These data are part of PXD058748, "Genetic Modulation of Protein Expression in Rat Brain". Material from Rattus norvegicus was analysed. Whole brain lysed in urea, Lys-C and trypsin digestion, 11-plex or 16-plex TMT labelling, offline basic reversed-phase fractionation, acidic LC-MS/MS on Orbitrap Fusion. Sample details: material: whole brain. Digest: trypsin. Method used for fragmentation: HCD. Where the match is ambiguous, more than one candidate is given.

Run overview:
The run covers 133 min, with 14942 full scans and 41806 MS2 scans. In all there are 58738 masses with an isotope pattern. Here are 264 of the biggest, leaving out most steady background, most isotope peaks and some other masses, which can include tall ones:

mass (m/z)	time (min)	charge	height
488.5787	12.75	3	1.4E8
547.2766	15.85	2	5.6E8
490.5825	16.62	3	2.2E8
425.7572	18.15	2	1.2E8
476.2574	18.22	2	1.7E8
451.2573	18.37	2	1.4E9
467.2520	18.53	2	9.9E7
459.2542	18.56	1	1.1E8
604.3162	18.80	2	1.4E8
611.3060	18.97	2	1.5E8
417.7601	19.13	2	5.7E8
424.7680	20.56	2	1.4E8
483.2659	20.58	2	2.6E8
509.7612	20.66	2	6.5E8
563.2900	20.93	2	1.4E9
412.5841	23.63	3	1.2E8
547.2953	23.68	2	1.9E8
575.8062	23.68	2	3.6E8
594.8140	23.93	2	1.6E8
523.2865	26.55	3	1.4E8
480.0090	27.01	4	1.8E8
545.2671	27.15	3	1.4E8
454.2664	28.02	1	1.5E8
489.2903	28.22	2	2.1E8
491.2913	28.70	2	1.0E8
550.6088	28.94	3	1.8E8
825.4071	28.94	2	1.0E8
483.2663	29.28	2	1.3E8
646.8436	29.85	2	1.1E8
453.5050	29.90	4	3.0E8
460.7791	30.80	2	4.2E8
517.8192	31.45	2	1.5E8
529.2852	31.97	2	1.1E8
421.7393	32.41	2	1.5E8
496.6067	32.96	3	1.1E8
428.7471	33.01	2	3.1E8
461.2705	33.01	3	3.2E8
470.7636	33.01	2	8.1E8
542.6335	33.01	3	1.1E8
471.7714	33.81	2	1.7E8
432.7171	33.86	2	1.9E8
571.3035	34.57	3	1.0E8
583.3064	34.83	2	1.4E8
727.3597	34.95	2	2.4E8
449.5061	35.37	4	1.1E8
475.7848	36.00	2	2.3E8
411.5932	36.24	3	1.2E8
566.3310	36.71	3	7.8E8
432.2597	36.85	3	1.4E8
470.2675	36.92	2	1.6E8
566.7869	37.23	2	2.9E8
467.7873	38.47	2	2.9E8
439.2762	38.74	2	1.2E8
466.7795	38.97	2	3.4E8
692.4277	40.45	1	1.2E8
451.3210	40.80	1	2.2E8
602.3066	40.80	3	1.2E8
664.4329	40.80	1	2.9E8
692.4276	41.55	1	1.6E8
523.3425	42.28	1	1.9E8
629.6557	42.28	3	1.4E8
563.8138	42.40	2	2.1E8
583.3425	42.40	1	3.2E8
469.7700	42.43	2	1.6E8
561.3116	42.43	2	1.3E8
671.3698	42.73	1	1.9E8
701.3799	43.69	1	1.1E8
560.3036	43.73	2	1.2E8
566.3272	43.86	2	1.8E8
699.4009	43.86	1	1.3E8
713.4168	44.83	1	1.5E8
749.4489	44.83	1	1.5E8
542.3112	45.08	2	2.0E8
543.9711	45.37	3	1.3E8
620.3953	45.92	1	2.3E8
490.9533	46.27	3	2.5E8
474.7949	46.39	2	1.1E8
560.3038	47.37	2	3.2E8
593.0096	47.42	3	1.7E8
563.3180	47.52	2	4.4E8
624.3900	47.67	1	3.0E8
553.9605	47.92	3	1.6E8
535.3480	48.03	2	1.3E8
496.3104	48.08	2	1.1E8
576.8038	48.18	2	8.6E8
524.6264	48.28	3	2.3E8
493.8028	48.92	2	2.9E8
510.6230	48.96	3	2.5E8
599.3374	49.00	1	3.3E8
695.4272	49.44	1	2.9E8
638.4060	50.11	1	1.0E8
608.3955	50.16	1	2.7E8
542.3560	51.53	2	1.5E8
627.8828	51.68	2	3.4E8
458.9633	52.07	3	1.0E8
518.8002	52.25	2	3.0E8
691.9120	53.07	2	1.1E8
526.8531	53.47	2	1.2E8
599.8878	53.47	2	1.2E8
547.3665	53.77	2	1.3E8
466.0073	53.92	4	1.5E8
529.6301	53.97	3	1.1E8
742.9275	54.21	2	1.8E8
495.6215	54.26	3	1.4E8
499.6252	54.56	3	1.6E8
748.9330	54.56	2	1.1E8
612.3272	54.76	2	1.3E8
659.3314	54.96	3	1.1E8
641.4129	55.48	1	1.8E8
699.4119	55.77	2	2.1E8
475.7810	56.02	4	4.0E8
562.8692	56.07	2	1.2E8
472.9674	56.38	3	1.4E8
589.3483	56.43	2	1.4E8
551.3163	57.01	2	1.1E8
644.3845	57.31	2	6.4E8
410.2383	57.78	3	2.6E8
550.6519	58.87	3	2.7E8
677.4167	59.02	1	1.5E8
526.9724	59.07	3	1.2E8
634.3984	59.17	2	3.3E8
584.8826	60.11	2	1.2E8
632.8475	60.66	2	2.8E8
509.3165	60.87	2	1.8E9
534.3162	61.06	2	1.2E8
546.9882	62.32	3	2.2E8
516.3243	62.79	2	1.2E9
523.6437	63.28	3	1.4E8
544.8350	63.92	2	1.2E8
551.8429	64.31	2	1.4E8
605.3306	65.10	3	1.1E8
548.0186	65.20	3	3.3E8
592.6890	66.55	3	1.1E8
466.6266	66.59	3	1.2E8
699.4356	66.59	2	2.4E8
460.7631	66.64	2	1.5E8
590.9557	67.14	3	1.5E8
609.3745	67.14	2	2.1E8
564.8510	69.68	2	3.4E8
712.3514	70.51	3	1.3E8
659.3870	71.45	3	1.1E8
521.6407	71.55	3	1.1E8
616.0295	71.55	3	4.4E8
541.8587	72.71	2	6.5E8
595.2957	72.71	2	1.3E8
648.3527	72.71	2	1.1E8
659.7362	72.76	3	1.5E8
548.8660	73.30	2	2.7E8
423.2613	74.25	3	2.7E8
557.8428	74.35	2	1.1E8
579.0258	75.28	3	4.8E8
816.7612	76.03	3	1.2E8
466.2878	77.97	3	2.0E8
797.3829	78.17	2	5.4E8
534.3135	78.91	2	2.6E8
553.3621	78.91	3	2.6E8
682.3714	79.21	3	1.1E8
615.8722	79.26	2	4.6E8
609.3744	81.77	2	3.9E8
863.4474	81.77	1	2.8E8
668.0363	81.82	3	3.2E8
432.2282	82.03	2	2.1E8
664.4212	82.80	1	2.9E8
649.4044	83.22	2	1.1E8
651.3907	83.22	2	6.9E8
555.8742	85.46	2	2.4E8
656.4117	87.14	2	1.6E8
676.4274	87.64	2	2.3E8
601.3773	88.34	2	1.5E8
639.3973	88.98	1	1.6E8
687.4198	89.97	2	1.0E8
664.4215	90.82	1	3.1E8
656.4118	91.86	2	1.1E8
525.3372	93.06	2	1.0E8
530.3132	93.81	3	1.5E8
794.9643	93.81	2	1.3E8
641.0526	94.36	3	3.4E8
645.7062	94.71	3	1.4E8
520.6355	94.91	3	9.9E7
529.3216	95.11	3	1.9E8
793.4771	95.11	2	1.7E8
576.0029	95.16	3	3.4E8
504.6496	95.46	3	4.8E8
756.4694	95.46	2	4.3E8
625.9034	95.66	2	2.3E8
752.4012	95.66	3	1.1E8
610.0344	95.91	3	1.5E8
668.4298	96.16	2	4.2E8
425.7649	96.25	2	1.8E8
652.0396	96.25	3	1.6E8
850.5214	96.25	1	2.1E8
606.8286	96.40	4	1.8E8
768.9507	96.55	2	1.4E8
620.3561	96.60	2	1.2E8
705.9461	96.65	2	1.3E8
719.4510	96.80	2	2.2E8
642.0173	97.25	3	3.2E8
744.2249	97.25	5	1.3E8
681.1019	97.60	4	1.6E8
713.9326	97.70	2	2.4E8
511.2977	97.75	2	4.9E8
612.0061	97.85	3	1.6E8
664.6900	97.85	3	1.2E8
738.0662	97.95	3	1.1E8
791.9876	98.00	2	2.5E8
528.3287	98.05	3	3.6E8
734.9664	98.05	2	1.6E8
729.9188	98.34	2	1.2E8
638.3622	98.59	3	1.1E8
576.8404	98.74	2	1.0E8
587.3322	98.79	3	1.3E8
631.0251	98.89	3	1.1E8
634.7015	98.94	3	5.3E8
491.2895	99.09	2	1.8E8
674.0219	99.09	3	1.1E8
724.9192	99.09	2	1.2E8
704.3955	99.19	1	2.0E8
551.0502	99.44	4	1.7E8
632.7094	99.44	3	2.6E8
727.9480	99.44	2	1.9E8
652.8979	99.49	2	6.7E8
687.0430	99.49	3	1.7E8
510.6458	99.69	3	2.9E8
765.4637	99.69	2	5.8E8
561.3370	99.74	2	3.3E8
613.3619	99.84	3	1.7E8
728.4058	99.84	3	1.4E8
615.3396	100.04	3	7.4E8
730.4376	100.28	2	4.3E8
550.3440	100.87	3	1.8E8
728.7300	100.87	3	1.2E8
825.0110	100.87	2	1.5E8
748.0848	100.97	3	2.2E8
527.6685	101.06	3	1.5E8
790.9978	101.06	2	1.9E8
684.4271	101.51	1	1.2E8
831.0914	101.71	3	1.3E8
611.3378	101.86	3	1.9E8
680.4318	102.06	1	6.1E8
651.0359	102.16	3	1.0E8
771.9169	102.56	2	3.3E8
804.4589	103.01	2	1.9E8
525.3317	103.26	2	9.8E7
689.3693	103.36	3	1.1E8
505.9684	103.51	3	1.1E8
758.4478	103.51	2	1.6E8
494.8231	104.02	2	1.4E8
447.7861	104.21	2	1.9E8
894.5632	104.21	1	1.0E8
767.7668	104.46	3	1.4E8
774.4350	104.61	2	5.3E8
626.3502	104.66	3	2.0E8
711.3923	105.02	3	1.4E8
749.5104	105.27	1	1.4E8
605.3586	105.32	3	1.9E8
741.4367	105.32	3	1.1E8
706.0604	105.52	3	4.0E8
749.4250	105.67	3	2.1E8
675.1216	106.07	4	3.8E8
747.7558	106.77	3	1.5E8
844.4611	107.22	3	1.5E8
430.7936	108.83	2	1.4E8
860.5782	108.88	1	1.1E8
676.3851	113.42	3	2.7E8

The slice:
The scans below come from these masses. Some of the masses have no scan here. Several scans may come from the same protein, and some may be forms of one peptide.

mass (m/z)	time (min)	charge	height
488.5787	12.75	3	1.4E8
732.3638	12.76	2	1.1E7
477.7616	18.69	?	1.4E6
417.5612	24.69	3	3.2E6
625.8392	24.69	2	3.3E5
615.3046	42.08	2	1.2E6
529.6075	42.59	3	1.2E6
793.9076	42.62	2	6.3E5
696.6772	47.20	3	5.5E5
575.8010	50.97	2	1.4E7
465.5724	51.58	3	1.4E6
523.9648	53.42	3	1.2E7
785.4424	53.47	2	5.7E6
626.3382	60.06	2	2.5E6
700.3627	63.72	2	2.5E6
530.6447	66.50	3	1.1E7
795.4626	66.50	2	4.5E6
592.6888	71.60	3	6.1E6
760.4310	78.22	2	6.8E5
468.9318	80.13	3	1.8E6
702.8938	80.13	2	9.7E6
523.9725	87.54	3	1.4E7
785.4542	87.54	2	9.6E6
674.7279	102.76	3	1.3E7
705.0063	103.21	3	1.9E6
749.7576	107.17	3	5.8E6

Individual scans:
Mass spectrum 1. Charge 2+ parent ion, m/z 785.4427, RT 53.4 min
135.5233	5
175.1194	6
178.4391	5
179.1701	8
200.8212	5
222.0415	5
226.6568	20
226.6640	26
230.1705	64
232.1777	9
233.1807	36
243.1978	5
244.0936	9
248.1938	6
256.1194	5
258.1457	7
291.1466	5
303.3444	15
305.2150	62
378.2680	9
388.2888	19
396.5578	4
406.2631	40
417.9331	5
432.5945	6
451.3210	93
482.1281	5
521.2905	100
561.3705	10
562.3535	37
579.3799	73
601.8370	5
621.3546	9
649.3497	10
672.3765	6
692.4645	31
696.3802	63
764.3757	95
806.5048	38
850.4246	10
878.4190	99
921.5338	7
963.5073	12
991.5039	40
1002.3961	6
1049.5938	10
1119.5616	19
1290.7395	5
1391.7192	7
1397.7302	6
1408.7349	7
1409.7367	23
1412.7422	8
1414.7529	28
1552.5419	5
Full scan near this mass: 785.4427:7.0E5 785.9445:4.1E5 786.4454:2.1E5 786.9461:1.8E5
Rank 1: (tmtpro)-TDQDNIQK(tmtpro) (near certain)
Source protein: Rho GTPase-activating protein 5 (Arhgap5, A6HBI5)
Explained peaks: {"internal-DQ": 244.0936, "cleaved tag": 305.2150, "a1": 378.2680, "b1": 406.2631, "y1": 451.3210, "b2": 521.2905, "y2-H2O": 561.3705, "y2-NH3": 562.3535, "y2": 579.3799, "a3": 621.3546, "b3": 649.3497, "y3": 692.4645, "b4": 764.3757, "y4": 806.5048, "a5": 850.4246, "b5": 878.4190, "y5": 921.5338, "a6": 963.5073, "b6": 991.5039, "y6": 1049.5938, "b7": 1119.5616}

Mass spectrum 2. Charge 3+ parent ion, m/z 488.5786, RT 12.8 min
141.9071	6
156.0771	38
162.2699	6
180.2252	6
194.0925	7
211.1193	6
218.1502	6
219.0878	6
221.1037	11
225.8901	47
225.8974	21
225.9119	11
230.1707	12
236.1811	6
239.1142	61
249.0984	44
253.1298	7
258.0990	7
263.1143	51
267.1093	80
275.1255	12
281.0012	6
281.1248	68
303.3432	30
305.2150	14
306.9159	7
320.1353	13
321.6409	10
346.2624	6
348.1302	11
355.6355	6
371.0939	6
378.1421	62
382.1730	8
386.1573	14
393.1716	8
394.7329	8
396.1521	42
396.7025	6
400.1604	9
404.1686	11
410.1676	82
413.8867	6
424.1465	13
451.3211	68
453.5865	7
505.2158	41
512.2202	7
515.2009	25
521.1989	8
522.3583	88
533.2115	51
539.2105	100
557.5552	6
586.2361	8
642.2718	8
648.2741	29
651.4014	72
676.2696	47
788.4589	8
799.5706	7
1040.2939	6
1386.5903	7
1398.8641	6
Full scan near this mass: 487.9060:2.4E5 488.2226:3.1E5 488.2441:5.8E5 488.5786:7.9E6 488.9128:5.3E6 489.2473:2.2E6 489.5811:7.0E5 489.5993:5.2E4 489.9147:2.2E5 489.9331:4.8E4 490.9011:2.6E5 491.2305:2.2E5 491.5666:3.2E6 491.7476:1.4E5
Rank 1: (ac)-THEEHHEAK(tmtpro) (near certain)
Source protein: ATP-dependent 6-phosphofructokinase, muscle type (Pfkm, P47858)
Explained peaks: {"internal-HE-CO": 239.1142, "internal-HE-H2O": 249.0984, "a2": 253.1298, "b2-H2O": 263.1143, "internal-HE": 267.1093, "internal-HH": 275.1255, "b2": 281.1248, "cleaved tag": 305.2150, "internal-HEE-H2O": 378.1421, "a3": 382.1730, "internal-EHH-H2O": 386.1573, "y4 2+": 394.7329, "internal-HEE": 396.1521, "internal-EHH": 404.1686, "b3": 410.1676, "y1": 451.3211, "b4-H2O": 521.1989, "y2": 522.3583, "internal-HEEH": 533.2115, "b4": 539.2105, "a5": 648.2741, "y3": 651.4014, "b5": 676.2696, "y4": 788.4589}

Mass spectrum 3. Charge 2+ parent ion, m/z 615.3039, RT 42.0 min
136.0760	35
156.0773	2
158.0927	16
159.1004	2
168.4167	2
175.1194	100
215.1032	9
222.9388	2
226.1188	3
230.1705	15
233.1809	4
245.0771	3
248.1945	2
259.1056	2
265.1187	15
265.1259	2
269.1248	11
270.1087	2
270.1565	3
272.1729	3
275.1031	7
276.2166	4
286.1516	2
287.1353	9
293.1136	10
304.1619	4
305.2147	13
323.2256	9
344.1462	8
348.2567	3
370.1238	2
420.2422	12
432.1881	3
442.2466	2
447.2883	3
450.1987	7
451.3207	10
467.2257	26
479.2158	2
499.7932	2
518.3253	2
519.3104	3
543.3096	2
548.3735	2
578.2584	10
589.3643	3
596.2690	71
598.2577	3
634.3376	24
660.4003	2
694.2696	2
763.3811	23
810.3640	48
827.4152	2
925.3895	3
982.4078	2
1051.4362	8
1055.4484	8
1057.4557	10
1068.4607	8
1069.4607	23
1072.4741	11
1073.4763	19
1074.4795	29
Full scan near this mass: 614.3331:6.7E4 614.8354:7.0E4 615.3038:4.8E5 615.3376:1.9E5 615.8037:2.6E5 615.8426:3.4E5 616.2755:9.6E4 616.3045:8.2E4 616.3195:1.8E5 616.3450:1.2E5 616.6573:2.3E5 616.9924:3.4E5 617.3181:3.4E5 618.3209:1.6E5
Rank 1: (tmtpro)-DVDEYER (near certain)
Source protein: Spen family transcriptional repressor (Spen, F1M816)
Explained peaks: {"imm. Y": 136.0760, "y1-NH3": 158.0927, "y1": 175.1194, "internal-VD": 215.1032, "internal-DE": 245.0771, "internal-EY-CO": 265.1187, "internal-EY-H2O": 275.1031, "y2-H2O": 286.1516, "y2-NH3": 287.1353, "internal-EY": 293.1136, "y2": 304.1619, "cleaved tag": 305.2147, "internal-VDE": 344.1462, "b1": 420.2422, "y3-NH3": 450.1987, "y3": 467.2257, "b2": 519.3104, "y4-H2O": 578.2584, "y4": 596.2690, "b3": 634.3376, "y5-NH3": 694.2696, "b4": 763.3811, "y6": 810.3640}

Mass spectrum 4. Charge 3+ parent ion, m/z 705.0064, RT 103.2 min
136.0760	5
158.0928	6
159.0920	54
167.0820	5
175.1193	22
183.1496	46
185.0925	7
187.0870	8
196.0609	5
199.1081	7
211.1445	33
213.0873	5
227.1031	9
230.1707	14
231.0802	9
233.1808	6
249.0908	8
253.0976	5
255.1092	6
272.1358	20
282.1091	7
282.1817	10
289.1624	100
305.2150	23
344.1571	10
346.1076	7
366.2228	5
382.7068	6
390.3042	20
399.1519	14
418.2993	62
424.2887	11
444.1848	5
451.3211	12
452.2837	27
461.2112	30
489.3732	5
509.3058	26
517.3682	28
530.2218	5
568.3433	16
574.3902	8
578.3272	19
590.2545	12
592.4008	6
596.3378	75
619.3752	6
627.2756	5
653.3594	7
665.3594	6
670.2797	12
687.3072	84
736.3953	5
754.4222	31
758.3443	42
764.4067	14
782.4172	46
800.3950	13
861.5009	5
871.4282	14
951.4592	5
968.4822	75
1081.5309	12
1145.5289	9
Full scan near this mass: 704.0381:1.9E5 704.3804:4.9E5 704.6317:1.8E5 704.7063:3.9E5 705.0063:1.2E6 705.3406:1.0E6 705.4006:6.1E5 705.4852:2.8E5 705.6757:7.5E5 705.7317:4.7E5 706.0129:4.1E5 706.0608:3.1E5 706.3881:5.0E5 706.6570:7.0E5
Rank 1: (tmtpro)-FGSWM(ox)TDPLAPEGDNR (near certain)
Source protein: Noelin (Olfm1, Q62609)
Explained peaks: {"y1-NH3": 158.0928, "imm. W": 159.0920, "y1": 175.1193, "internal-PL-CO": 183.1496, "internal-DP-CO": 185.0925, "internal-PE-CO": 199.1081, "internal-PL": 211.1445, "internal-DP": 213.0873, "internal-PE": 227.1031, "internal-M(ox)T-H2O": 231.0802, "internal-M(ox)T": 249.0908, "y2-NH3": 272.1358, "internal-PLA": 282.1817, "y2": 289.1624, "cleaved tag": 305.2150, "y6 2+": 344.1571, "internal-PEGD": 399.1519, "a1": 424.2887, "y4-NH3": 444.1848, "b1": 452.2837, "y4": 461.2112, "b2": 509.3058, "a3": 568.3433, "b3-H2O": 578.3272, "y5": 590.2545, "b3": 596.3378, "y6-NH3": 670.2797, "y6": 687.3072, "a4": 754.4222, "y7": 758.3443, "b4-H2O": 764.4067, "b4": 782.4172, "y8": 871.4282, "y9-NH3": 951.4592, "y9": 968.4822, "b7-CH4SO": 1081.5309, "b7": 1145.5289}

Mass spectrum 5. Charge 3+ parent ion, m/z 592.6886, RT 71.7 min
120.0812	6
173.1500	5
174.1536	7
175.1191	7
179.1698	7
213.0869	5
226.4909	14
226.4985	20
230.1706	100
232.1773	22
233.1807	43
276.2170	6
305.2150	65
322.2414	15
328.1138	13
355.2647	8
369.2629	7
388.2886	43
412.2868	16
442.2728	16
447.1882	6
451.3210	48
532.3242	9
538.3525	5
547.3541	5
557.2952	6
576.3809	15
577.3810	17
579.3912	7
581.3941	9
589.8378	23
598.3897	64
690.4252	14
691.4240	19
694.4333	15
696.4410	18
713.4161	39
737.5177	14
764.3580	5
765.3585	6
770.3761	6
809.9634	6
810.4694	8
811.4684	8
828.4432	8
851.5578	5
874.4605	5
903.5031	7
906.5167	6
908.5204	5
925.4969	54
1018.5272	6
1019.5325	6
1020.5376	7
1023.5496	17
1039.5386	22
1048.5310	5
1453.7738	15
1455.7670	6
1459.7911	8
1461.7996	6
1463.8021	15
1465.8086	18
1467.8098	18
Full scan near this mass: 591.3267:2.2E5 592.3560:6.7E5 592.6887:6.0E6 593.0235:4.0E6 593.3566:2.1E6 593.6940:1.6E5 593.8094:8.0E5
Rank 1: (tmtpro)-K(tmtpro)NPDDFK(tmtpro) (near certain)
Source protein: AP-2 complex subunit alpha (Ap2a1, A0A8I6A4J2)
Explained peaks: {"imm. F": 120.0812, "cleaved tag": 305.2150, "internal-PDD": 328.1138, "b1 2+": 369.2629, "y1": 451.3210, "b4 2+": 532.3242, "b5 2+": 589.8378, "y2": 598.3897, "y3": 713.4161, "b1": 737.5177, "y4": 828.4432, "b2": 851.5578, "y5": 925.4969, "y6": 1039.5386}

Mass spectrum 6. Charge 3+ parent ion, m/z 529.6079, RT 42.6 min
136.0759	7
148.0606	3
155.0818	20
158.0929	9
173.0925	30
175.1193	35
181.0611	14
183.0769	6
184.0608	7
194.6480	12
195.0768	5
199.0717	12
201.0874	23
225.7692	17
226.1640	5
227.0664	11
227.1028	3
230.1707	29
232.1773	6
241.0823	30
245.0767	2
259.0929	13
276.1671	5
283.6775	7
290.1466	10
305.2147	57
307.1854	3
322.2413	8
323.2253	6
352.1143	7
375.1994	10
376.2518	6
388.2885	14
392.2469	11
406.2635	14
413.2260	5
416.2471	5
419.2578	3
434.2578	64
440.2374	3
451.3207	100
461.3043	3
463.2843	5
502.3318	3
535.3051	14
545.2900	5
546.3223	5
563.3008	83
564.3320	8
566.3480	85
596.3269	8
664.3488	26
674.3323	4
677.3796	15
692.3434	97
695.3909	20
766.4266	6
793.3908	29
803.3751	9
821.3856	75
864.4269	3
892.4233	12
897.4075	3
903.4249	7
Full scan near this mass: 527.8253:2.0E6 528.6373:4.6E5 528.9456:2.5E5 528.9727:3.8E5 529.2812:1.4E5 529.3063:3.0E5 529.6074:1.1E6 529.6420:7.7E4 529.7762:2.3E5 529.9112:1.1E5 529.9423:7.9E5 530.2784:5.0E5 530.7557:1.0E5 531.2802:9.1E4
Rank 1: (tmtpro)-EEEEAEDK(tmtpro) (very likely)
Source protein: Calreticulin (Calr, P18418)
Explained peaks: {"internal-EA-CO": 173.0925, "internal-EA-H2O": 183.0769, "internal-EA": 201.0874, "y1 2+": 226.1640, "internal-ED-H2O": 227.0664, "internal-EE-H2O": 241.0823, "internal-ED": 245.0767, "internal-EE": 259.0929, "y2 2+": 283.6775, "cleaved tag": 305.2147, "a1": 406.2635, "b1": 434.2578, "y1": 451.3207, "a2": 535.3051, "b2-H2O": 545.2900, "b2": 563.3008, "y2": 566.3480, "a3": 664.3488, "b3-H2O": 674.3323, "y3-H2O": 677.3796, "b3": 692.3434, "y3": 695.3909, "y4": 766.4266, "a4": 793.3908, "b4-H2O": 803.3751, "b4": 821.3856, "a5": 864.4269, "b5": 892.4233}

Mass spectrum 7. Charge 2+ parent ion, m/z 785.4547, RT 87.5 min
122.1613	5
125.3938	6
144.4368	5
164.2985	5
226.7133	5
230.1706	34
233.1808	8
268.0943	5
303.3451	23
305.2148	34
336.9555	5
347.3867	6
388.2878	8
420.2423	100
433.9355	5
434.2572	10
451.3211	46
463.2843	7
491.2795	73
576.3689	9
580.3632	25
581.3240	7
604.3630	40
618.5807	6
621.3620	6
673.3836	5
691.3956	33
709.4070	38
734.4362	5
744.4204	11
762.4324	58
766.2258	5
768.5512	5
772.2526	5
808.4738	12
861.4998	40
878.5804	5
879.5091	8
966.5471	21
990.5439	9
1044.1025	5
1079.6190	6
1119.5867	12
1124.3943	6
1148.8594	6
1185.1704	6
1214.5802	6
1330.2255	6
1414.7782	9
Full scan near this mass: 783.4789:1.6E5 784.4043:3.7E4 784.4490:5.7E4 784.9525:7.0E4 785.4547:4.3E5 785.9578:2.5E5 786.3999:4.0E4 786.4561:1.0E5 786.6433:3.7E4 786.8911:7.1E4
Rank 1: (tmtpro)-DAISAVEEK(tmtpro) (near certain)
Source protein: KIF-binding protein (Kifbp, Q4G074)
Explained peaks: {"cleaved tag": 305.2148, "b1": 420.2423, "y1": 451.3211, "a2": 463.2843, "b2": 491.2795, "a3": 576.3689, "y2": 580.3632, "b3": 604.3630, "b4-H2O": 673.3836, "b4": 691.3956, "y3": 709.4070, "a5": 734.4362, "b5-H2O": 744.4204, "b5": 762.4324, "y4": 808.4738, "b6": 861.4998, "y5": 879.5091, "y6": 966.5471, "b7": 990.5439, "y7": 1079.6190, "b8": 1119.5867}

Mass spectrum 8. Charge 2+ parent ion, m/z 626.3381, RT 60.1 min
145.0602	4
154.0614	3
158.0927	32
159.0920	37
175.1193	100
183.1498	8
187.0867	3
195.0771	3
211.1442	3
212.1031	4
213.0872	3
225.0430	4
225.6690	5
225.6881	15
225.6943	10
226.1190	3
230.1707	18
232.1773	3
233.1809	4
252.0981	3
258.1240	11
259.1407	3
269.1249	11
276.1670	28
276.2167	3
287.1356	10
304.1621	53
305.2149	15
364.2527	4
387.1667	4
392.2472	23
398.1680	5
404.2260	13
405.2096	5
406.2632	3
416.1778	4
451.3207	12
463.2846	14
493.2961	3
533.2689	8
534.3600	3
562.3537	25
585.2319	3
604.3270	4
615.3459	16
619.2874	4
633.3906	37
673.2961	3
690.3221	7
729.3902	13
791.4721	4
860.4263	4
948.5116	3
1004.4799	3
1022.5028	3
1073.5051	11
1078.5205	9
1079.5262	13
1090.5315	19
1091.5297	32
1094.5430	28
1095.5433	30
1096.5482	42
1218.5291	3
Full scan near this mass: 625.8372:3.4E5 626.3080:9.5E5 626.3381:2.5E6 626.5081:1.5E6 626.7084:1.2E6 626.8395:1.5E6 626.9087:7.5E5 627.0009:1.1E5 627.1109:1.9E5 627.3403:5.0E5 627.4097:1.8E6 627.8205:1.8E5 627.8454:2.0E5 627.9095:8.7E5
Rank 1: (tmtpro)-SAVAWEER (near certain)
Source protein: Spectrin beta chain, non-erythrocytic 2 (Sptbn2, Q9QWN8)
Explained peaks: {"y1-NH3": 158.0927, "imm. W": 159.0920, "y1": 175.1193, "internal-AW": 258.1240, "y2-NH3": 287.1356, "y2": 304.1621, "cleaved tag": 305.2149, "a1": 364.2527, "internal-AWE": 387.1667, "b1": 392.2472, "y3-NH3": 416.1778, "b2": 463.2846, "a3": 534.3600, "b3": 562.3537, "y4": 619.2874, "b4": 633.3906, "y5-NH3": 673.2961, "y5": 690.3221, "y7": 860.4263, "b6": 948.5116}

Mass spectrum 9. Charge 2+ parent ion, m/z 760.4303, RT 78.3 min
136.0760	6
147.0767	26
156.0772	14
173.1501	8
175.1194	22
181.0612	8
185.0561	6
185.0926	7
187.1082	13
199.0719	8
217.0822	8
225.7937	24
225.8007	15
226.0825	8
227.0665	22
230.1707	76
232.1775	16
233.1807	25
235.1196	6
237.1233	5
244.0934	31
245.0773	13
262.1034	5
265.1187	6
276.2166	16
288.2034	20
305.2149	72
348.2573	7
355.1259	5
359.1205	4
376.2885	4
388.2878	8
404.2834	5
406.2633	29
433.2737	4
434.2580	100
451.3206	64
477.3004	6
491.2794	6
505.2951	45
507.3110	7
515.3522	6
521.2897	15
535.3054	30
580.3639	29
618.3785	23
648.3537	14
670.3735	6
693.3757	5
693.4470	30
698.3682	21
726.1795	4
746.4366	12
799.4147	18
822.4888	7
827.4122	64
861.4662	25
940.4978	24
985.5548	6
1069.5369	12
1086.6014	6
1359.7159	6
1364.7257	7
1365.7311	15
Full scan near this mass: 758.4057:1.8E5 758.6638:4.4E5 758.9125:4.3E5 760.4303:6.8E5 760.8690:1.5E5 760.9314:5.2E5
Rank 1: (tmtpro)-ETYELEK(tmtpro) (very likely)
Source protein: Mitochondrial assembly of ribosomal large subunit 1 (Malsu1, D3ZZ37)
Explained peaks: {"imm. Y": 136.0760, "cleaved tag": 305.2149, "a1": 406.2633, "b1": 434.2580, "y1": 451.3206, "a2": 507.3110, "b2": 535.3054, "y2": 580.3639, "a3": 670.3735, "y3": 693.4470, "b3": 698.3682, "a4": 799.4147, "y4": 822.4888, "b4": 827.4122, "b5": 940.4978, "y5": 985.5548, "b6": 1069.5369, "y6": 1086.6014}

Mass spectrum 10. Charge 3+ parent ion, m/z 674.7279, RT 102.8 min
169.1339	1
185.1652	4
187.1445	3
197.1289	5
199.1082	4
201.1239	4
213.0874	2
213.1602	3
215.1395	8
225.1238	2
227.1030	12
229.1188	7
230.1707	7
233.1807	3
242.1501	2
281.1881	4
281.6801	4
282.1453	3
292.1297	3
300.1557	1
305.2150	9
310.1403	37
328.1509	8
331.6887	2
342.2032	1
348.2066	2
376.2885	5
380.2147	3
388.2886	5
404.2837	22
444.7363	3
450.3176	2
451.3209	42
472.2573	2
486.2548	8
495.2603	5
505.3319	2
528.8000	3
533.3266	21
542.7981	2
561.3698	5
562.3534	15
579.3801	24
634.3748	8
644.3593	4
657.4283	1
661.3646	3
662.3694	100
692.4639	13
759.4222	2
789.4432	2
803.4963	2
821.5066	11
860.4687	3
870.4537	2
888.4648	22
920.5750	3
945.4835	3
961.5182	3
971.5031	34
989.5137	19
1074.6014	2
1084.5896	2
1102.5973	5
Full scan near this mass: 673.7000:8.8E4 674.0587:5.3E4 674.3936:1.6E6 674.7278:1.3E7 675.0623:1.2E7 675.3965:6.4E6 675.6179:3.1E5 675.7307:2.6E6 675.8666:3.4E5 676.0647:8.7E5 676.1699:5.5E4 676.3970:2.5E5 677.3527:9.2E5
Rank 1: (tmtpro)-VEEPETLVELQK(tmtpro) (near certain)
Source protein: ATP synthase mitochondrial F1 complex assembly factor 2 (Atpaf2, A0ABK0LH14)
Explained peaks: {"internal-LV-CO": 185.1652, "internal-TL-CO": 187.1445, "internal-TL-H2O": 197.1289, "internal-EP-CO": 199.1082, "internal-VE-CO": 201.1239, "internal-LV": 213.1602, "internal-TL": 215.1395, "internal-EP": 227.1030, "internal-VE": 229.1188, "internal-LQ": 242.1501, "y2-NH3 2+": 281.6801, "cleaved tag": 305.2150, "internal-PET-H2O": 310.1403, "internal-PET": 328.1509, "internal-LVE": 342.2032, "a1": 376.2885, "b1": 404.2837, "y1": 451.3209, "a2": 505.3319, "b2": 533.3266, "y2-H2O": 561.3698, "y2-NH3": 562.3534, "y2": 579.3801, "a3": 634.3748, "b3-H2O": 644.3593, "b3": 662.3694, "y3": 692.4639, "b4": 759.4222, "y4-H2O": 803.4963, "y4": 821.5066, "a5": 860.4687, "b5-H2O": 870.4537, "b5": 888.4648, "y5": 920.5750, "a6": 961.5182, "b6-H2O": 971.5031, "b6": 989.5137, "a7": 1074.6014, "b7-H2O": 1084.5896, "b7": 1102.5973}

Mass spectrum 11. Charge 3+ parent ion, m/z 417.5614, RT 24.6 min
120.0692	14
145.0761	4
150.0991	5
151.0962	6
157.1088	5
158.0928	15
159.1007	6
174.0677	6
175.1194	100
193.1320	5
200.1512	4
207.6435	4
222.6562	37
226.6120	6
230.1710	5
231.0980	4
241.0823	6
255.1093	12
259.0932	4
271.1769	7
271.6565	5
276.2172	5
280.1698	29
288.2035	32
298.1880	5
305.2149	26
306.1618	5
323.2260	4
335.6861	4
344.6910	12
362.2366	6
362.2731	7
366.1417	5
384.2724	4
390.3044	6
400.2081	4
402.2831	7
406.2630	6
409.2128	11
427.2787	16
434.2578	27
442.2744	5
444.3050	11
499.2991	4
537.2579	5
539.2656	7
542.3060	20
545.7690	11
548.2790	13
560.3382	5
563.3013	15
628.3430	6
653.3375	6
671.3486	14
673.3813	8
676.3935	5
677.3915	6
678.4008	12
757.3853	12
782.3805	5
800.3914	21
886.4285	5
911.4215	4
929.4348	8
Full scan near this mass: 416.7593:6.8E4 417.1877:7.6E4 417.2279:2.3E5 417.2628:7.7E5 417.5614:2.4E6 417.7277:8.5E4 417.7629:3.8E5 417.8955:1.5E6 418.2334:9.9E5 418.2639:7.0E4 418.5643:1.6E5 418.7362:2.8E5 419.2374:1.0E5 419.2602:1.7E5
Rank 1: (tmtpro)-EEEDRLR (near certain)
Source protein: Golgi resident protein GCP60 (Acbd3, Q7TNY6)
Explained peaks: {"y1-H2O": 157.1088, "y1-NH3": 158.0928, "y1": 175.1194, "y3 2+": 222.6562, "internal-EE-CO": 231.0980, "internal-EE-H2O": 241.0823, "internal-EE": 259.0932, "y2-NH3": 271.1769, "y4-NH3 2+": 271.6565, "y4 2+": 280.1698, "y2": 288.2035, "cleaved tag": 305.2149, "y5-H2O 2+": 335.6861, "y5 2+": 344.6910, "y6-H2O 2+": 400.2081, "a1": 406.2630, "y6 2+": 409.2128, "y3-NH3": 427.2787, "b1": 434.2578, "y3": 444.3050, "y4-NH3": 542.3060, "b2": 563.3013, "y5-NH3": 671.3486, "y6-NH3": 800.3914}

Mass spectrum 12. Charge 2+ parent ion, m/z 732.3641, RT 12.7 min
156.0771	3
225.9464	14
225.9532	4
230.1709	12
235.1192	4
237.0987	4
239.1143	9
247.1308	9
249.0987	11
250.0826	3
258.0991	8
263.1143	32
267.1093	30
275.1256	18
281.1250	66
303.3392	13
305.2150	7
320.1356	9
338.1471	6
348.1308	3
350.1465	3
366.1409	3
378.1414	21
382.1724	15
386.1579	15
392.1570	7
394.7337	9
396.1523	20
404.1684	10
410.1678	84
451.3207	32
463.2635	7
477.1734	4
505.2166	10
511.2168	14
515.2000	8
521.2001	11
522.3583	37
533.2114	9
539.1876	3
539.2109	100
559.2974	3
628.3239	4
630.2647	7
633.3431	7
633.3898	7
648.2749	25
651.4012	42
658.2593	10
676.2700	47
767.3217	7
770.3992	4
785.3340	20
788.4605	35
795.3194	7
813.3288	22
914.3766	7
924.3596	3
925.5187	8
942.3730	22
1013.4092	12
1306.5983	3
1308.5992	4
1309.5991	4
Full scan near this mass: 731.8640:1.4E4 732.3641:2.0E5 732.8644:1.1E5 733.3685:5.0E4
Same neutral mass as scan 2, at another charge and at about the same time. Shared peaks include scan 2's b3, b4, b5, y1, y2, y3, y4 and y4 2+.
Rank 1: (ac)-THEEHHEAK(tmtpro) (near certain)
Source protein: ATP-dependent 6-phosphofructokinase, muscle type (Pfkm, P47858)
Explained peaks: {"internal-HE-CO": 239.1143, "internal-HH-CO": 247.1308, "internal-HE-H2O": 249.0987, "b2-H2O": 263.1143, "internal-HE": 267.1093, "internal-HH": 275.1256, "b2": 281.1250, "cleaved tag": 305.2150, "internal-HEA-H2O": 320.1356, "internal-HEA": 338.1471, "internal-HEE-H2O": 378.1414, "a3": 382.1724, "internal-EHH-H2O": 386.1579, "b3-H2O": 392.1570, "y4 2+": 394.7337, "internal-HEE": 396.1523, "internal-EHH": 404.1684, "b3": 410.1678, "y1": 451.3207, "y5 2+": 463.2635, "a4": 511.2168, "b4-H2O": 521.2001, "y2": 522.3583, "internal-HEEH": 533.2114, "b4": 539.2109, "y3-H2O": 633.3898, "a5": 648.2749, "y3": 651.4012, "b5-H2O": 658.2593, "b5": 676.2700, "a6": 785.3340, "y4": 788.4605, "b6-H2O": 795.3194, "b6": 813.3288, "a7": 914.3766, "b7-H2O": 924.3596, "y5": 925.5187, "b7": 942.3730, "b8": 1013.4092}

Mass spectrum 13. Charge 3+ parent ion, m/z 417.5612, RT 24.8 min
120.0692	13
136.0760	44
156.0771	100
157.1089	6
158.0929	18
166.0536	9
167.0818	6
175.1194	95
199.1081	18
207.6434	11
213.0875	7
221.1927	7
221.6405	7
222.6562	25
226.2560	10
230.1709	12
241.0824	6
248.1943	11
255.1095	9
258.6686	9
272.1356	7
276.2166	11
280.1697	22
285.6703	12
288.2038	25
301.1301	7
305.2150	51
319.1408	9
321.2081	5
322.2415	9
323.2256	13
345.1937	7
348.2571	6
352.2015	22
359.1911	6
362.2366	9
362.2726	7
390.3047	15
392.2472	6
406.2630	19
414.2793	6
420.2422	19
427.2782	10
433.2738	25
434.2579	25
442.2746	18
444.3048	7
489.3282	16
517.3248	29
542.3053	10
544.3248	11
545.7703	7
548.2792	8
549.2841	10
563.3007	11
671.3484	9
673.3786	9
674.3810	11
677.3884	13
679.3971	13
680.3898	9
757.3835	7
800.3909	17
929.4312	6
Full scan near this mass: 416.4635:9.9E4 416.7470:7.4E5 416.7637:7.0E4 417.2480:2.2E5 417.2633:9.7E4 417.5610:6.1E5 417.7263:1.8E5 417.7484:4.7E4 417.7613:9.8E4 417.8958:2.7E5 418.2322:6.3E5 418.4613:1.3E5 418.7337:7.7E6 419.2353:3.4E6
Same precursor as scan 11 and at about the same time. Shared peaks include scan 11's b1, b2, y1, y2, y3, y3 2+ and y4 2+.
Rank 1: (tmtpro)-EEEDRLR (near certain)
Source protein: Golgi resident protein GCP60 (Acbd3, Q7TNY6)
Explained peaks: {"y1-H2O": 157.1089, "y1-NH3": 158.0929, "y1": 175.1194, "y3 2+": 222.6562, "y4 2+": 280.1697, "y2": 288.2038, "cleaved tag": 305.2150, "a1": 406.2630, "y3-NH3": 427.2782, "b1": 434.2579, "y3": 444.3048, "y4-NH3": 542.3053, "b2": 563.3007, "y5-NH3": 671.3484, "y6-NH3": 800.3909}

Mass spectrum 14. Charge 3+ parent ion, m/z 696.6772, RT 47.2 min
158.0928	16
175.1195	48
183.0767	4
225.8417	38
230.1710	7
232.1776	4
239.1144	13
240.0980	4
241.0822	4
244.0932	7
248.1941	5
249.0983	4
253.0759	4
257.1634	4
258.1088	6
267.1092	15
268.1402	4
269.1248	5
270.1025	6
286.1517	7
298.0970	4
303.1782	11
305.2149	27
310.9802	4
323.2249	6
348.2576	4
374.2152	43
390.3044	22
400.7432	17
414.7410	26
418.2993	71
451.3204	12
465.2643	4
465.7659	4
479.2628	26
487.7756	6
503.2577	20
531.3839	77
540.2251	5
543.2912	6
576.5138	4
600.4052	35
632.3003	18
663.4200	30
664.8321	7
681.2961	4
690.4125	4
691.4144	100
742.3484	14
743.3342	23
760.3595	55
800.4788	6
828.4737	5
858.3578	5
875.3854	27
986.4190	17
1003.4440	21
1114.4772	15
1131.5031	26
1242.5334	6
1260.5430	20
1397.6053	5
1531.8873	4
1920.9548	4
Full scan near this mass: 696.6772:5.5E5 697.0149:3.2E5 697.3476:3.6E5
Rank 1: (tmtpro)-ILC(cam)HEQQDQEEAQR (near certain)
Source protein: Serine/threonine-protein kinase 16 (Stk16, P57760)
Explained peaks: {"y1-NH3": 158.0928, "y1": 175.1195, "internal-HE-CO": 239.1144, "internal-EQ-H2O": 240.0980, "internal-QD": 244.0932, "internal-HE-H2O": 249.0983, "internal-EQ": 258.1088, "internal-HE": 267.1092, "internal-C(cam)H-CO": 270.1025, "y2-NH3": 286.1517, "internal-C(cam)H": 298.0970, "y2": 303.1782, "cleaved tag": 305.2149, "y3": 374.2152, "a1": 390.3044, "b4 2+": 414.7410, "b1": 418.2993, "b5 2+": 479.2628, "y4": 503.2577, "b2": 531.3839, "internal-LC(cam)HE": 540.2251, "b6 2+": 543.2912, "y5": 632.3003, "a3": 663.4200, "b8 2+": 664.8321, "b3": 691.4144, "y6-H2O": 742.3484, "y6-NH3": 743.3342, "y6": 760.3595, "a4": 800.4788, "b4": 828.4737, "y7-NH3": 858.3578, "y7": 875.3854, "y8-NH3": 986.4190, "y8": 1003.4440, "y9-NH3": 1114.4772, "y9": 1131.5031, "y10-H2O": 1242.5334, "y10": 1260.5430, "y11": 1397.6053}

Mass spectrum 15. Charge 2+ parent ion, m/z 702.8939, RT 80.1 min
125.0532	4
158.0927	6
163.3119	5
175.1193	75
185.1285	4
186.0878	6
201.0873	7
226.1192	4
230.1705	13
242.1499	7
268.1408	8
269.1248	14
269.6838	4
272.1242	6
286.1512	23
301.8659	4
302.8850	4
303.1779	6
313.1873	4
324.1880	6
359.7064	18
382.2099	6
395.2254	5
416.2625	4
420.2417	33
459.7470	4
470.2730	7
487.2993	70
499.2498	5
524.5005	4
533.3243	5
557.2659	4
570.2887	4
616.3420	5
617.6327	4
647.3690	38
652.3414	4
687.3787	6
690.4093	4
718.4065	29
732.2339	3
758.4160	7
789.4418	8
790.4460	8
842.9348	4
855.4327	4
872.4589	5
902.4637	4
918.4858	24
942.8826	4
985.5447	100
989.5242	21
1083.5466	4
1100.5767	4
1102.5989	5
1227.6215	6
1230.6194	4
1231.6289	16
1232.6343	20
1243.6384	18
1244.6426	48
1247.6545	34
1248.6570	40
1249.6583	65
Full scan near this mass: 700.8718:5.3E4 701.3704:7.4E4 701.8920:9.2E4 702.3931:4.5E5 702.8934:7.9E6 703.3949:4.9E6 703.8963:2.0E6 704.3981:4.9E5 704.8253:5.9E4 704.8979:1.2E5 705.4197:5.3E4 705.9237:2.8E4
Rank 1: (tmtpro)-DLNAAEALQR (near certain)
Source protein: Spectrin beta chain, non-erythrocytic 2 (Sptbn2, Q9QWN8)
Explained peaks: {"y1-NH3": 158.0927, "y1": 175.1193, "internal-AL": 185.1285, "internal-NA": 186.0878, "internal-AE": 201.0873, "internal-LQ": 242.1499, "internal-AAE": 272.1242, "y2-NH3": 286.1512, "y2": 303.1779, "internal-ALQ": 313.1873, "y3": 416.2625, "b1": 420.2417, "y4-NH3": 470.2730, "y4": 487.2993, "b2": 533.3243, "y5": 616.3420, "b3": 647.3690, "y6": 687.3787, "a4": 690.4093, "b4": 718.4065, "y7": 758.4160, "b5": 789.4418, "y8-NH3": 855.4327, "y8": 872.4589, "b6": 918.4858, "y9": 985.5447, "b7": 989.5242, "b8": 1102.5989}

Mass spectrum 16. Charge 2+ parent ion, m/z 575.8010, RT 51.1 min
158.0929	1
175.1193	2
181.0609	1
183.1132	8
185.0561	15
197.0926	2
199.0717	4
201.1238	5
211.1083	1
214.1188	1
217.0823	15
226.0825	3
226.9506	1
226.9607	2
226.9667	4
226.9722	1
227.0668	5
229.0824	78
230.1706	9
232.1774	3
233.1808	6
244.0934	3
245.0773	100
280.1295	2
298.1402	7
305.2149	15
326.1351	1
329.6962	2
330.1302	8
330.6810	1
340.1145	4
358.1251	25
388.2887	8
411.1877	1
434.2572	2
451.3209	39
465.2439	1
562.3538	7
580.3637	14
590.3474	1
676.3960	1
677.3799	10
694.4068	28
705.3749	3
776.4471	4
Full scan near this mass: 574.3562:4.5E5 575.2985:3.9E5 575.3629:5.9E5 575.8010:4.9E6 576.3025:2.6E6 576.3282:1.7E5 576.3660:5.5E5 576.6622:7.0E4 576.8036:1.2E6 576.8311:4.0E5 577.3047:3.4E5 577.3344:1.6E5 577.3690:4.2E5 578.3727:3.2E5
Rank 1: (ac)-ADEVNEK(tmtpro) (near certain)
Source protein: Caveolin-1 (Cav1, P41350)
Explained peaks: {"internal-VN": 214.1188, "internal-DE-CO": 217.0823, "internal-NE-H2O": 226.0825, "internal-DE-H2O": 227.0668, "b2": 229.0824, "internal-NE": 244.0934, "internal-DE": 245.0773, "cleaved tag": 305.2149, "a3": 330.1302, "b3-H2O": 340.1145, "b3": 358.1251, "y1": 451.3209, "y2-H2O": 562.3538, "y2": 580.3637, "y3-H2O": 676.3960, "y3-NH3": 677.3799, "y3": 694.4068, "y4-NH3": 776.4471}

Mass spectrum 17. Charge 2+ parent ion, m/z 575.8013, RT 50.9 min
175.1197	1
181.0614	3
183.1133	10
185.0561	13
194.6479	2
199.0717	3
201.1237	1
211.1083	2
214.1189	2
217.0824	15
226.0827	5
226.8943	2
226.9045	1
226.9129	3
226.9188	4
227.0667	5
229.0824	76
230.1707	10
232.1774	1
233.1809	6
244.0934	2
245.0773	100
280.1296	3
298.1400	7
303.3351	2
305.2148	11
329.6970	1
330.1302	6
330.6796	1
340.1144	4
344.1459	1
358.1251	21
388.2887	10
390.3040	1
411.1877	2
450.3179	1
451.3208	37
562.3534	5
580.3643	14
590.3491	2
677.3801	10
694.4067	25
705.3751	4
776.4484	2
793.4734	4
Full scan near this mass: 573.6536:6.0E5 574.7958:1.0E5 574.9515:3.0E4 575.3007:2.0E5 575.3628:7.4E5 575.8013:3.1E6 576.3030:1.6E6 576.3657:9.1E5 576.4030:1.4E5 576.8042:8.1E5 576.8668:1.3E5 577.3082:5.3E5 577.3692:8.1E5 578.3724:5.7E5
Same precursor as scan 16 and at about the same time. Recurring here: that scan's b2, b3, y1, y2 and y3.
Rank 1: (ac)-ADEVNEK(tmtpro) (near certain)
Source protein: Caveolin-1 (Cav1, P41350)
Explained peaks: {"internal-VN": 214.1189, "internal-DE-CO": 217.0824, "internal-NE-H2O": 226.0827, "internal-DE-H2O": 227.0667, "b2": 229.0824, "internal-NE": 244.0934, "internal-DE": 245.0773, "cleaved tag": 305.2148, "a3": 330.1302, "b3-H2O": 340.1144, "internal-DEV": 344.1459, "b3": 358.1251, "y1": 451.3208, "y2-H2O": 562.3534, "y2": 580.3643, "y3-NH3": 677.3801, "y3": 694.4067, "y4-NH3": 776.4484, "y4": 793.4734}

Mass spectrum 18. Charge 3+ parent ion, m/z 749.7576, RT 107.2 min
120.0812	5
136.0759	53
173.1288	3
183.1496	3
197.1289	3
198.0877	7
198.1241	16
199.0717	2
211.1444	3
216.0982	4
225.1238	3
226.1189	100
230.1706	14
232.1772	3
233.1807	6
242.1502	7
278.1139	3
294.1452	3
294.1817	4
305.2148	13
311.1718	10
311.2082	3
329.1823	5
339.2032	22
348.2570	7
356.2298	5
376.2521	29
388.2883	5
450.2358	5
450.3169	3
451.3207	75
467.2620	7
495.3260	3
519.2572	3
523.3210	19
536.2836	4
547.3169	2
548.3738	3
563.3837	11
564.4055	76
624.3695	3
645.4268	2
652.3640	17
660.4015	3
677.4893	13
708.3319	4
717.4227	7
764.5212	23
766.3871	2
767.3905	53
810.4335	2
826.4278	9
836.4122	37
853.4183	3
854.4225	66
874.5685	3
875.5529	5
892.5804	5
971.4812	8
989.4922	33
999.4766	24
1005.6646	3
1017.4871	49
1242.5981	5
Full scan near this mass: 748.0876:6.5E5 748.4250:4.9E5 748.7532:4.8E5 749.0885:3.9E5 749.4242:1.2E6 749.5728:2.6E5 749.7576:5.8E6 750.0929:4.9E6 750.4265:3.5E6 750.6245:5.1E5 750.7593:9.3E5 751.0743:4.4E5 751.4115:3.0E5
Rank 1: (tmtpro)-AFEDSYPQLQSIIK(tmtpro) (near certain)
Source protein: VPS35 endosomal protein-sorting factor-like (Vps35l, Q5XI83)
Explained peaks: {"imm. F": 120.0812, "imm. Y": 136.0759, "internal-QS-H2O": 198.0877, "internal-PQ-CO": 198.1241, "internal-QS": 216.0982, "internal-PQ": 226.1189, "internal-QL": 242.1502, "cleaved tag": 305.2148, "internal-LQS-H2O": 311.1718, "internal-LQS": 329.1823, "internal-PQL": 339.2032, "a1": 348.2570, "b1": 376.2521, "y1": 451.3207, "internal-PQLQ": 467.2620, "a2": 495.3260, "b2": 523.3210, "y2": 564.4055, "a3": 624.3695, "b3": 652.3640, "y3": 677.4893, "y4": 764.5212, "b4": 767.3905, "a5": 826.4278, "b5-H2O": 836.4122, "b5": 854.4225, "y5-H2O": 874.5685, "y5-NH3": 875.5529, "y5": 892.5804, "a6": 989.4922, "b6-H2O": 999.4766, "y6": 1005.6646, "b6": 1017.4871, "b8": 1242.5981}

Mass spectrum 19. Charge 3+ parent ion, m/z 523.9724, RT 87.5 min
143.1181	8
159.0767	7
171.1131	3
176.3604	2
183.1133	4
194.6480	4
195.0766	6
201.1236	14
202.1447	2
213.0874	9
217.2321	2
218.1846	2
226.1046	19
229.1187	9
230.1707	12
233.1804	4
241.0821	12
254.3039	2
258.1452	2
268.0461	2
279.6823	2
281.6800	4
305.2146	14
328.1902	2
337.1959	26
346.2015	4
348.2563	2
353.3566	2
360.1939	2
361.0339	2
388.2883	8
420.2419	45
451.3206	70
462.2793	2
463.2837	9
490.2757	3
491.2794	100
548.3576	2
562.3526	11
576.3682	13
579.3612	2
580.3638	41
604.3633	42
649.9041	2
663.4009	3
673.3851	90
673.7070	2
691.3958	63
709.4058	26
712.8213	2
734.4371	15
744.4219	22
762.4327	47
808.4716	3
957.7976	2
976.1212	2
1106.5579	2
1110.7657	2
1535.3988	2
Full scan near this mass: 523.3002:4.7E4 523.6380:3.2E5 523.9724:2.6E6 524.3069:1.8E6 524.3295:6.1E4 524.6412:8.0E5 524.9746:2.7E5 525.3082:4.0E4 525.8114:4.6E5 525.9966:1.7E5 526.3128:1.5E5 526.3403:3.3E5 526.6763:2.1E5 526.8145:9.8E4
The same neutral mass as scan 7, at another charge and at about the same time. The peaks in common include scan 7's b2, b3, b4, b5, y1, y2, y3 and y4.
Rank 1: (tmtpro)-DAISAVEEK(tmtpro) (near certain)
Source protein: KIF-binding protein (Kifbp, Q4G074)
Explained peaks: {"internal-AV-CO": 143.1181, "internal-SA": 159.0767, "internal-AV": 171.1131, "internal-IS-H2O": 183.1133, "internal-IS": 201.1236, "internal-VE": 229.1187, "internal-SAV": 258.1452, "y2-H2O 2+": 281.6800, "cleaved tag": 305.2146, "y3-H2O 2+": 346.2015, "b1": 420.2419, "y1": 451.3206, "a2": 463.2837, "b2": 491.2794, "y2-H2O": 562.3526, "a3": 576.3682, "y2": 580.3638, "b3": 604.3633, "a4": 663.4009, "b4-H2O": 673.3851, "b4": 691.3958, "y3": 709.4058, "a5": 734.4371, "b5-H2O": 744.4219, "b5": 762.4327, "y4": 808.4716}

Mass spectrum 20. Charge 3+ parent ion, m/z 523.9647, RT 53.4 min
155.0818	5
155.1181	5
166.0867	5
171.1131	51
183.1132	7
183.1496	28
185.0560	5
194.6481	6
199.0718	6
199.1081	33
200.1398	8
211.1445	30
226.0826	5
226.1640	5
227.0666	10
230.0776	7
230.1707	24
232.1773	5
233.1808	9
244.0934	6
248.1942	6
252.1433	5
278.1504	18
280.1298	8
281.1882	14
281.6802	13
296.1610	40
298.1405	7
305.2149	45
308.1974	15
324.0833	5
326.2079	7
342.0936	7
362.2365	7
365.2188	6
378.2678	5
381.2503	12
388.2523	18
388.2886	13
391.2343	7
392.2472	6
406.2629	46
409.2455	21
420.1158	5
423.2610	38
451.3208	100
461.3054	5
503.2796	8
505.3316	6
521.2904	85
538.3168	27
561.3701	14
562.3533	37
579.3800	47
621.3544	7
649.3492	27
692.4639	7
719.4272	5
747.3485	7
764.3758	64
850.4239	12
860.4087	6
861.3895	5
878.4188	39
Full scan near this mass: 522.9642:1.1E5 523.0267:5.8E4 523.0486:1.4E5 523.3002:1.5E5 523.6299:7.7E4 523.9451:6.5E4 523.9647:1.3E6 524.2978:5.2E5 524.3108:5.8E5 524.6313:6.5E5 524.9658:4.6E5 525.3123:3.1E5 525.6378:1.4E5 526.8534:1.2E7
The same neutral mass as scan 1, in a different charge state and at about the same time. Shared peaks include scan 1's b1, b2, b3, b4, b5, y1, y2 and y3.
Rank 1: (tmtpro)-TDQDNIQK(tmtpro) (near certain)
Source protein: Rho GTPase-activating protein 5 (Arhgap5, A6HBI5)
Explained peaks: {"y1 2+": 226.1640, "internal-DN": 230.0776, "internal-DQ": 244.0934, "y2-NH3 2+": 281.6802, "cleaved tag": 305.2149, "a1": 378.2678, "b1": 406.2629, "y1": 451.3208, "b2-H2O": 503.2796, "b2": 521.2904, "y2-H2O": 561.3701, "y2-NH3": 562.3533, "y2": 579.3800, "a3": 621.3544, "b3": 649.3492, "y3": 692.4639, "b4-NH3": 747.3485, "b4": 764.3758, "a5": 850.4239, "b5-H2O": 860.4087, "b5-NH3": 861.3895, "b5": 878.4188}

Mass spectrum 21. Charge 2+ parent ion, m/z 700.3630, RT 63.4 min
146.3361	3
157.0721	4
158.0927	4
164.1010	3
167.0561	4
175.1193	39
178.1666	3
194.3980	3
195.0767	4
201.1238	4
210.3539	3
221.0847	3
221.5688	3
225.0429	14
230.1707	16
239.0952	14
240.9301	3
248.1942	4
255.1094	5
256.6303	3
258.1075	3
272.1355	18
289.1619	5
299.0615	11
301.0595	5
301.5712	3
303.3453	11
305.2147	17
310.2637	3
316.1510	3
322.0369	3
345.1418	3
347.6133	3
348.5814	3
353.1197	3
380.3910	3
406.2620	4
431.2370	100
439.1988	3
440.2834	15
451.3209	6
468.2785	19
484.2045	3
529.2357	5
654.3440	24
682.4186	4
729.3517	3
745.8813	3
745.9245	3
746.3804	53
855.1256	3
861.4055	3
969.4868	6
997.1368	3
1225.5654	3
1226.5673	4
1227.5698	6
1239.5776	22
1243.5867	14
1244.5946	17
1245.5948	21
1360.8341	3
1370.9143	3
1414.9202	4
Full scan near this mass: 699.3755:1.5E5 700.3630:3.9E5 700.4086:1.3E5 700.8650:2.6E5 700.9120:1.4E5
Rank 1: (tmtpro)-YADLSDAANR (likely)
Source protein: Peripherin (Prph, P21807), if the peptide is right
Explained peaks: {"y1-NH3": 158.0927, "y1": 175.1193, "internal-LS": 201.1238, "internal-DAA": 258.1075, "y2-NH3": 272.1355, "y2": 289.1619, "cleaved tag": 305.2147, "internal-DLS": 316.1510, "internal-SDAA": 345.1418, "y4": 431.2370, "a1": 440.2834, "b1": 468.2785, "y5-NH3": 529.2357, "b3": 654.3440, "y7-NH3": 729.3517, "y7": 746.3804, "y8": 861.4055, "b6": 969.4868}

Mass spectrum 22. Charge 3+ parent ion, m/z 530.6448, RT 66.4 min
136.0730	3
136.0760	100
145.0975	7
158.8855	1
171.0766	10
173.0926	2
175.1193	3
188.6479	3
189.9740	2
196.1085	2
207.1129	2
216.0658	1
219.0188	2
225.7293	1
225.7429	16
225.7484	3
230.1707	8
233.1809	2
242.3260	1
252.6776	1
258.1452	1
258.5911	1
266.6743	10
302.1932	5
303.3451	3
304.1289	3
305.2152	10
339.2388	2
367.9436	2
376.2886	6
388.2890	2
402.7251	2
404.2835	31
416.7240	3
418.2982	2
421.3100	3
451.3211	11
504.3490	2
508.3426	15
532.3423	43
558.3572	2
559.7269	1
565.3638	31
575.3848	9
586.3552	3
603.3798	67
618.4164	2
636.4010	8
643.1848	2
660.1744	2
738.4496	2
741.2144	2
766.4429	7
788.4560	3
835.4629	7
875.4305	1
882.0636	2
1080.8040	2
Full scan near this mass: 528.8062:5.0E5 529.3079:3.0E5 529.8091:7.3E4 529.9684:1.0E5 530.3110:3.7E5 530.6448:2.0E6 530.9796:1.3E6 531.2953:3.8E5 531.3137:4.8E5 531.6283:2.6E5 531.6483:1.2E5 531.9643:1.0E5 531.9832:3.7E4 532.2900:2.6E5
Rank 1: (tmtpro)-VQAYSTAGGK(tmtpro) (near certain)
Source protein: Gap junction alpha-1 protein (Gja1, P08050)
Explained peaks: {"imm. Y": 136.0760, "internal-TA-CO": 145.0975, "internal-TA": 173.0926, "cleaved tag": 305.2152, "a1": 376.2886, "b1": 404.2835, "y1": 451.3211, "a2": 504.3490, "y2": 508.3426, "b2": 532.3423, "y3": 565.3638, "a3": 575.3848, "b3-NH3": 586.3552, "b3": 603.3798, "y4": 636.4010, "a4": 738.4496, "b4": 766.4429, "b5-H2O": 835.4629}

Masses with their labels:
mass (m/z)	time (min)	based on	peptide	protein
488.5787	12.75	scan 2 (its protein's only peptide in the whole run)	(ac)-THEEHHEAK(tmtpro)	Pfkm (rests on one peptide)
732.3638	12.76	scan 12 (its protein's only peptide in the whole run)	(ac)-THEEHHEAK(tmtpro)	Pfkm (rests on one peptide)
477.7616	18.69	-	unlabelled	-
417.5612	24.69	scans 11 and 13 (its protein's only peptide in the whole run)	(tmtpro)-EEEDRLR	Acbd3 (rests on one peptide)
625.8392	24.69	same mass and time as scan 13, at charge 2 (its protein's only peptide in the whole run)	(tmtpro)-EEEDRLR	Acbd3 (rests on one peptide)
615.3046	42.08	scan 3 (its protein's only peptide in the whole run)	(tmtpro)-DVDEYER	Spen (rests on one peptide)
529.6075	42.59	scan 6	(tmtpro)-EEEEAEDK(tmtpro)	Calr
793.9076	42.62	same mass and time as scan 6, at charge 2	(tmtpro)-EEEEAEDK(tmtpro)	Calr
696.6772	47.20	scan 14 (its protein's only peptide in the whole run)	(tmtpro)-ILC(cam)HEQQDQEEAQR	Stk16 (rests on one peptide)
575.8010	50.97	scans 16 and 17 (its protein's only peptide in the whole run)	(ac)-ADEVNEK(tmtpro)	Cav1 (rests on one peptide)
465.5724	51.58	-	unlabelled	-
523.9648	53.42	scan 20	(tmtpro)-TDQDNIQK(tmtpro)	Arhgap5
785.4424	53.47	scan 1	(tmtpro)-TDQDNIQK(tmtpro)	Arhgap5
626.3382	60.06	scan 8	(tmtpro)-SAVAWEER	Sptbn2
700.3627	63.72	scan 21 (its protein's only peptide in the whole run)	(tmtpro)-YADLSDAANR (uncertain)	Prph, if the peptide is right (rests on one peptide)
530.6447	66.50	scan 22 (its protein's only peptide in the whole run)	(tmtpro)-VQAYSTAGGK(tmtpro)	Gja1 (rests on one peptide)
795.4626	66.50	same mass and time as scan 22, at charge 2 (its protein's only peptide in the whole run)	(tmtpro)-VQAYSTAGGK(tmtpro)	Gja1 (rests on one peptide)
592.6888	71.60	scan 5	(tmtpro)-K(tmtpro)NPDDFK(tmtpro)	Ap2a1
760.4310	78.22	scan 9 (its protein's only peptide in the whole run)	(tmtpro)-ETYELEK(tmtpro)	Malsu1 (rests on one peptide)
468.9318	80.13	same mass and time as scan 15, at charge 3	(tmtpro)-DLNAAEALQR	Sptbn2
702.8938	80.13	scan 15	(tmtpro)-DLNAAEALQR	Sptbn2
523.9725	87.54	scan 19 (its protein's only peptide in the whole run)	(tmtpro)-DAISAVEEK(tmtpro)	Kifbp (rests on one peptide)
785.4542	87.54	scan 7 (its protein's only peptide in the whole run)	(tmtpro)-DAISAVEEK(tmtpro)	Kifbp (rests on one peptide)
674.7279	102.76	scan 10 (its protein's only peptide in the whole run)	(tmtpro)-VEEPETLVELQK(tmtpro)	Atpaf2 (rests on one peptide)
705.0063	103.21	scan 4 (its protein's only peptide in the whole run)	(tmtpro)-FGSWM(ox)TDPLAPEGDNR	Olfm1 (rests on one peptide)
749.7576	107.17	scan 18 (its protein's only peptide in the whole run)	(tmtpro)-AFEDSYPQLQSIIK(tmtpro)	Vps35l (rests on one peptide)

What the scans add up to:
- Scans 8 and 15: 2 peptides of Spectrin beta chain, non-erythrocytic 2 (Sptbn2, Q9QWN8). These scans cover residues 1831-1840 and 2061-2068 of its 2388 residues.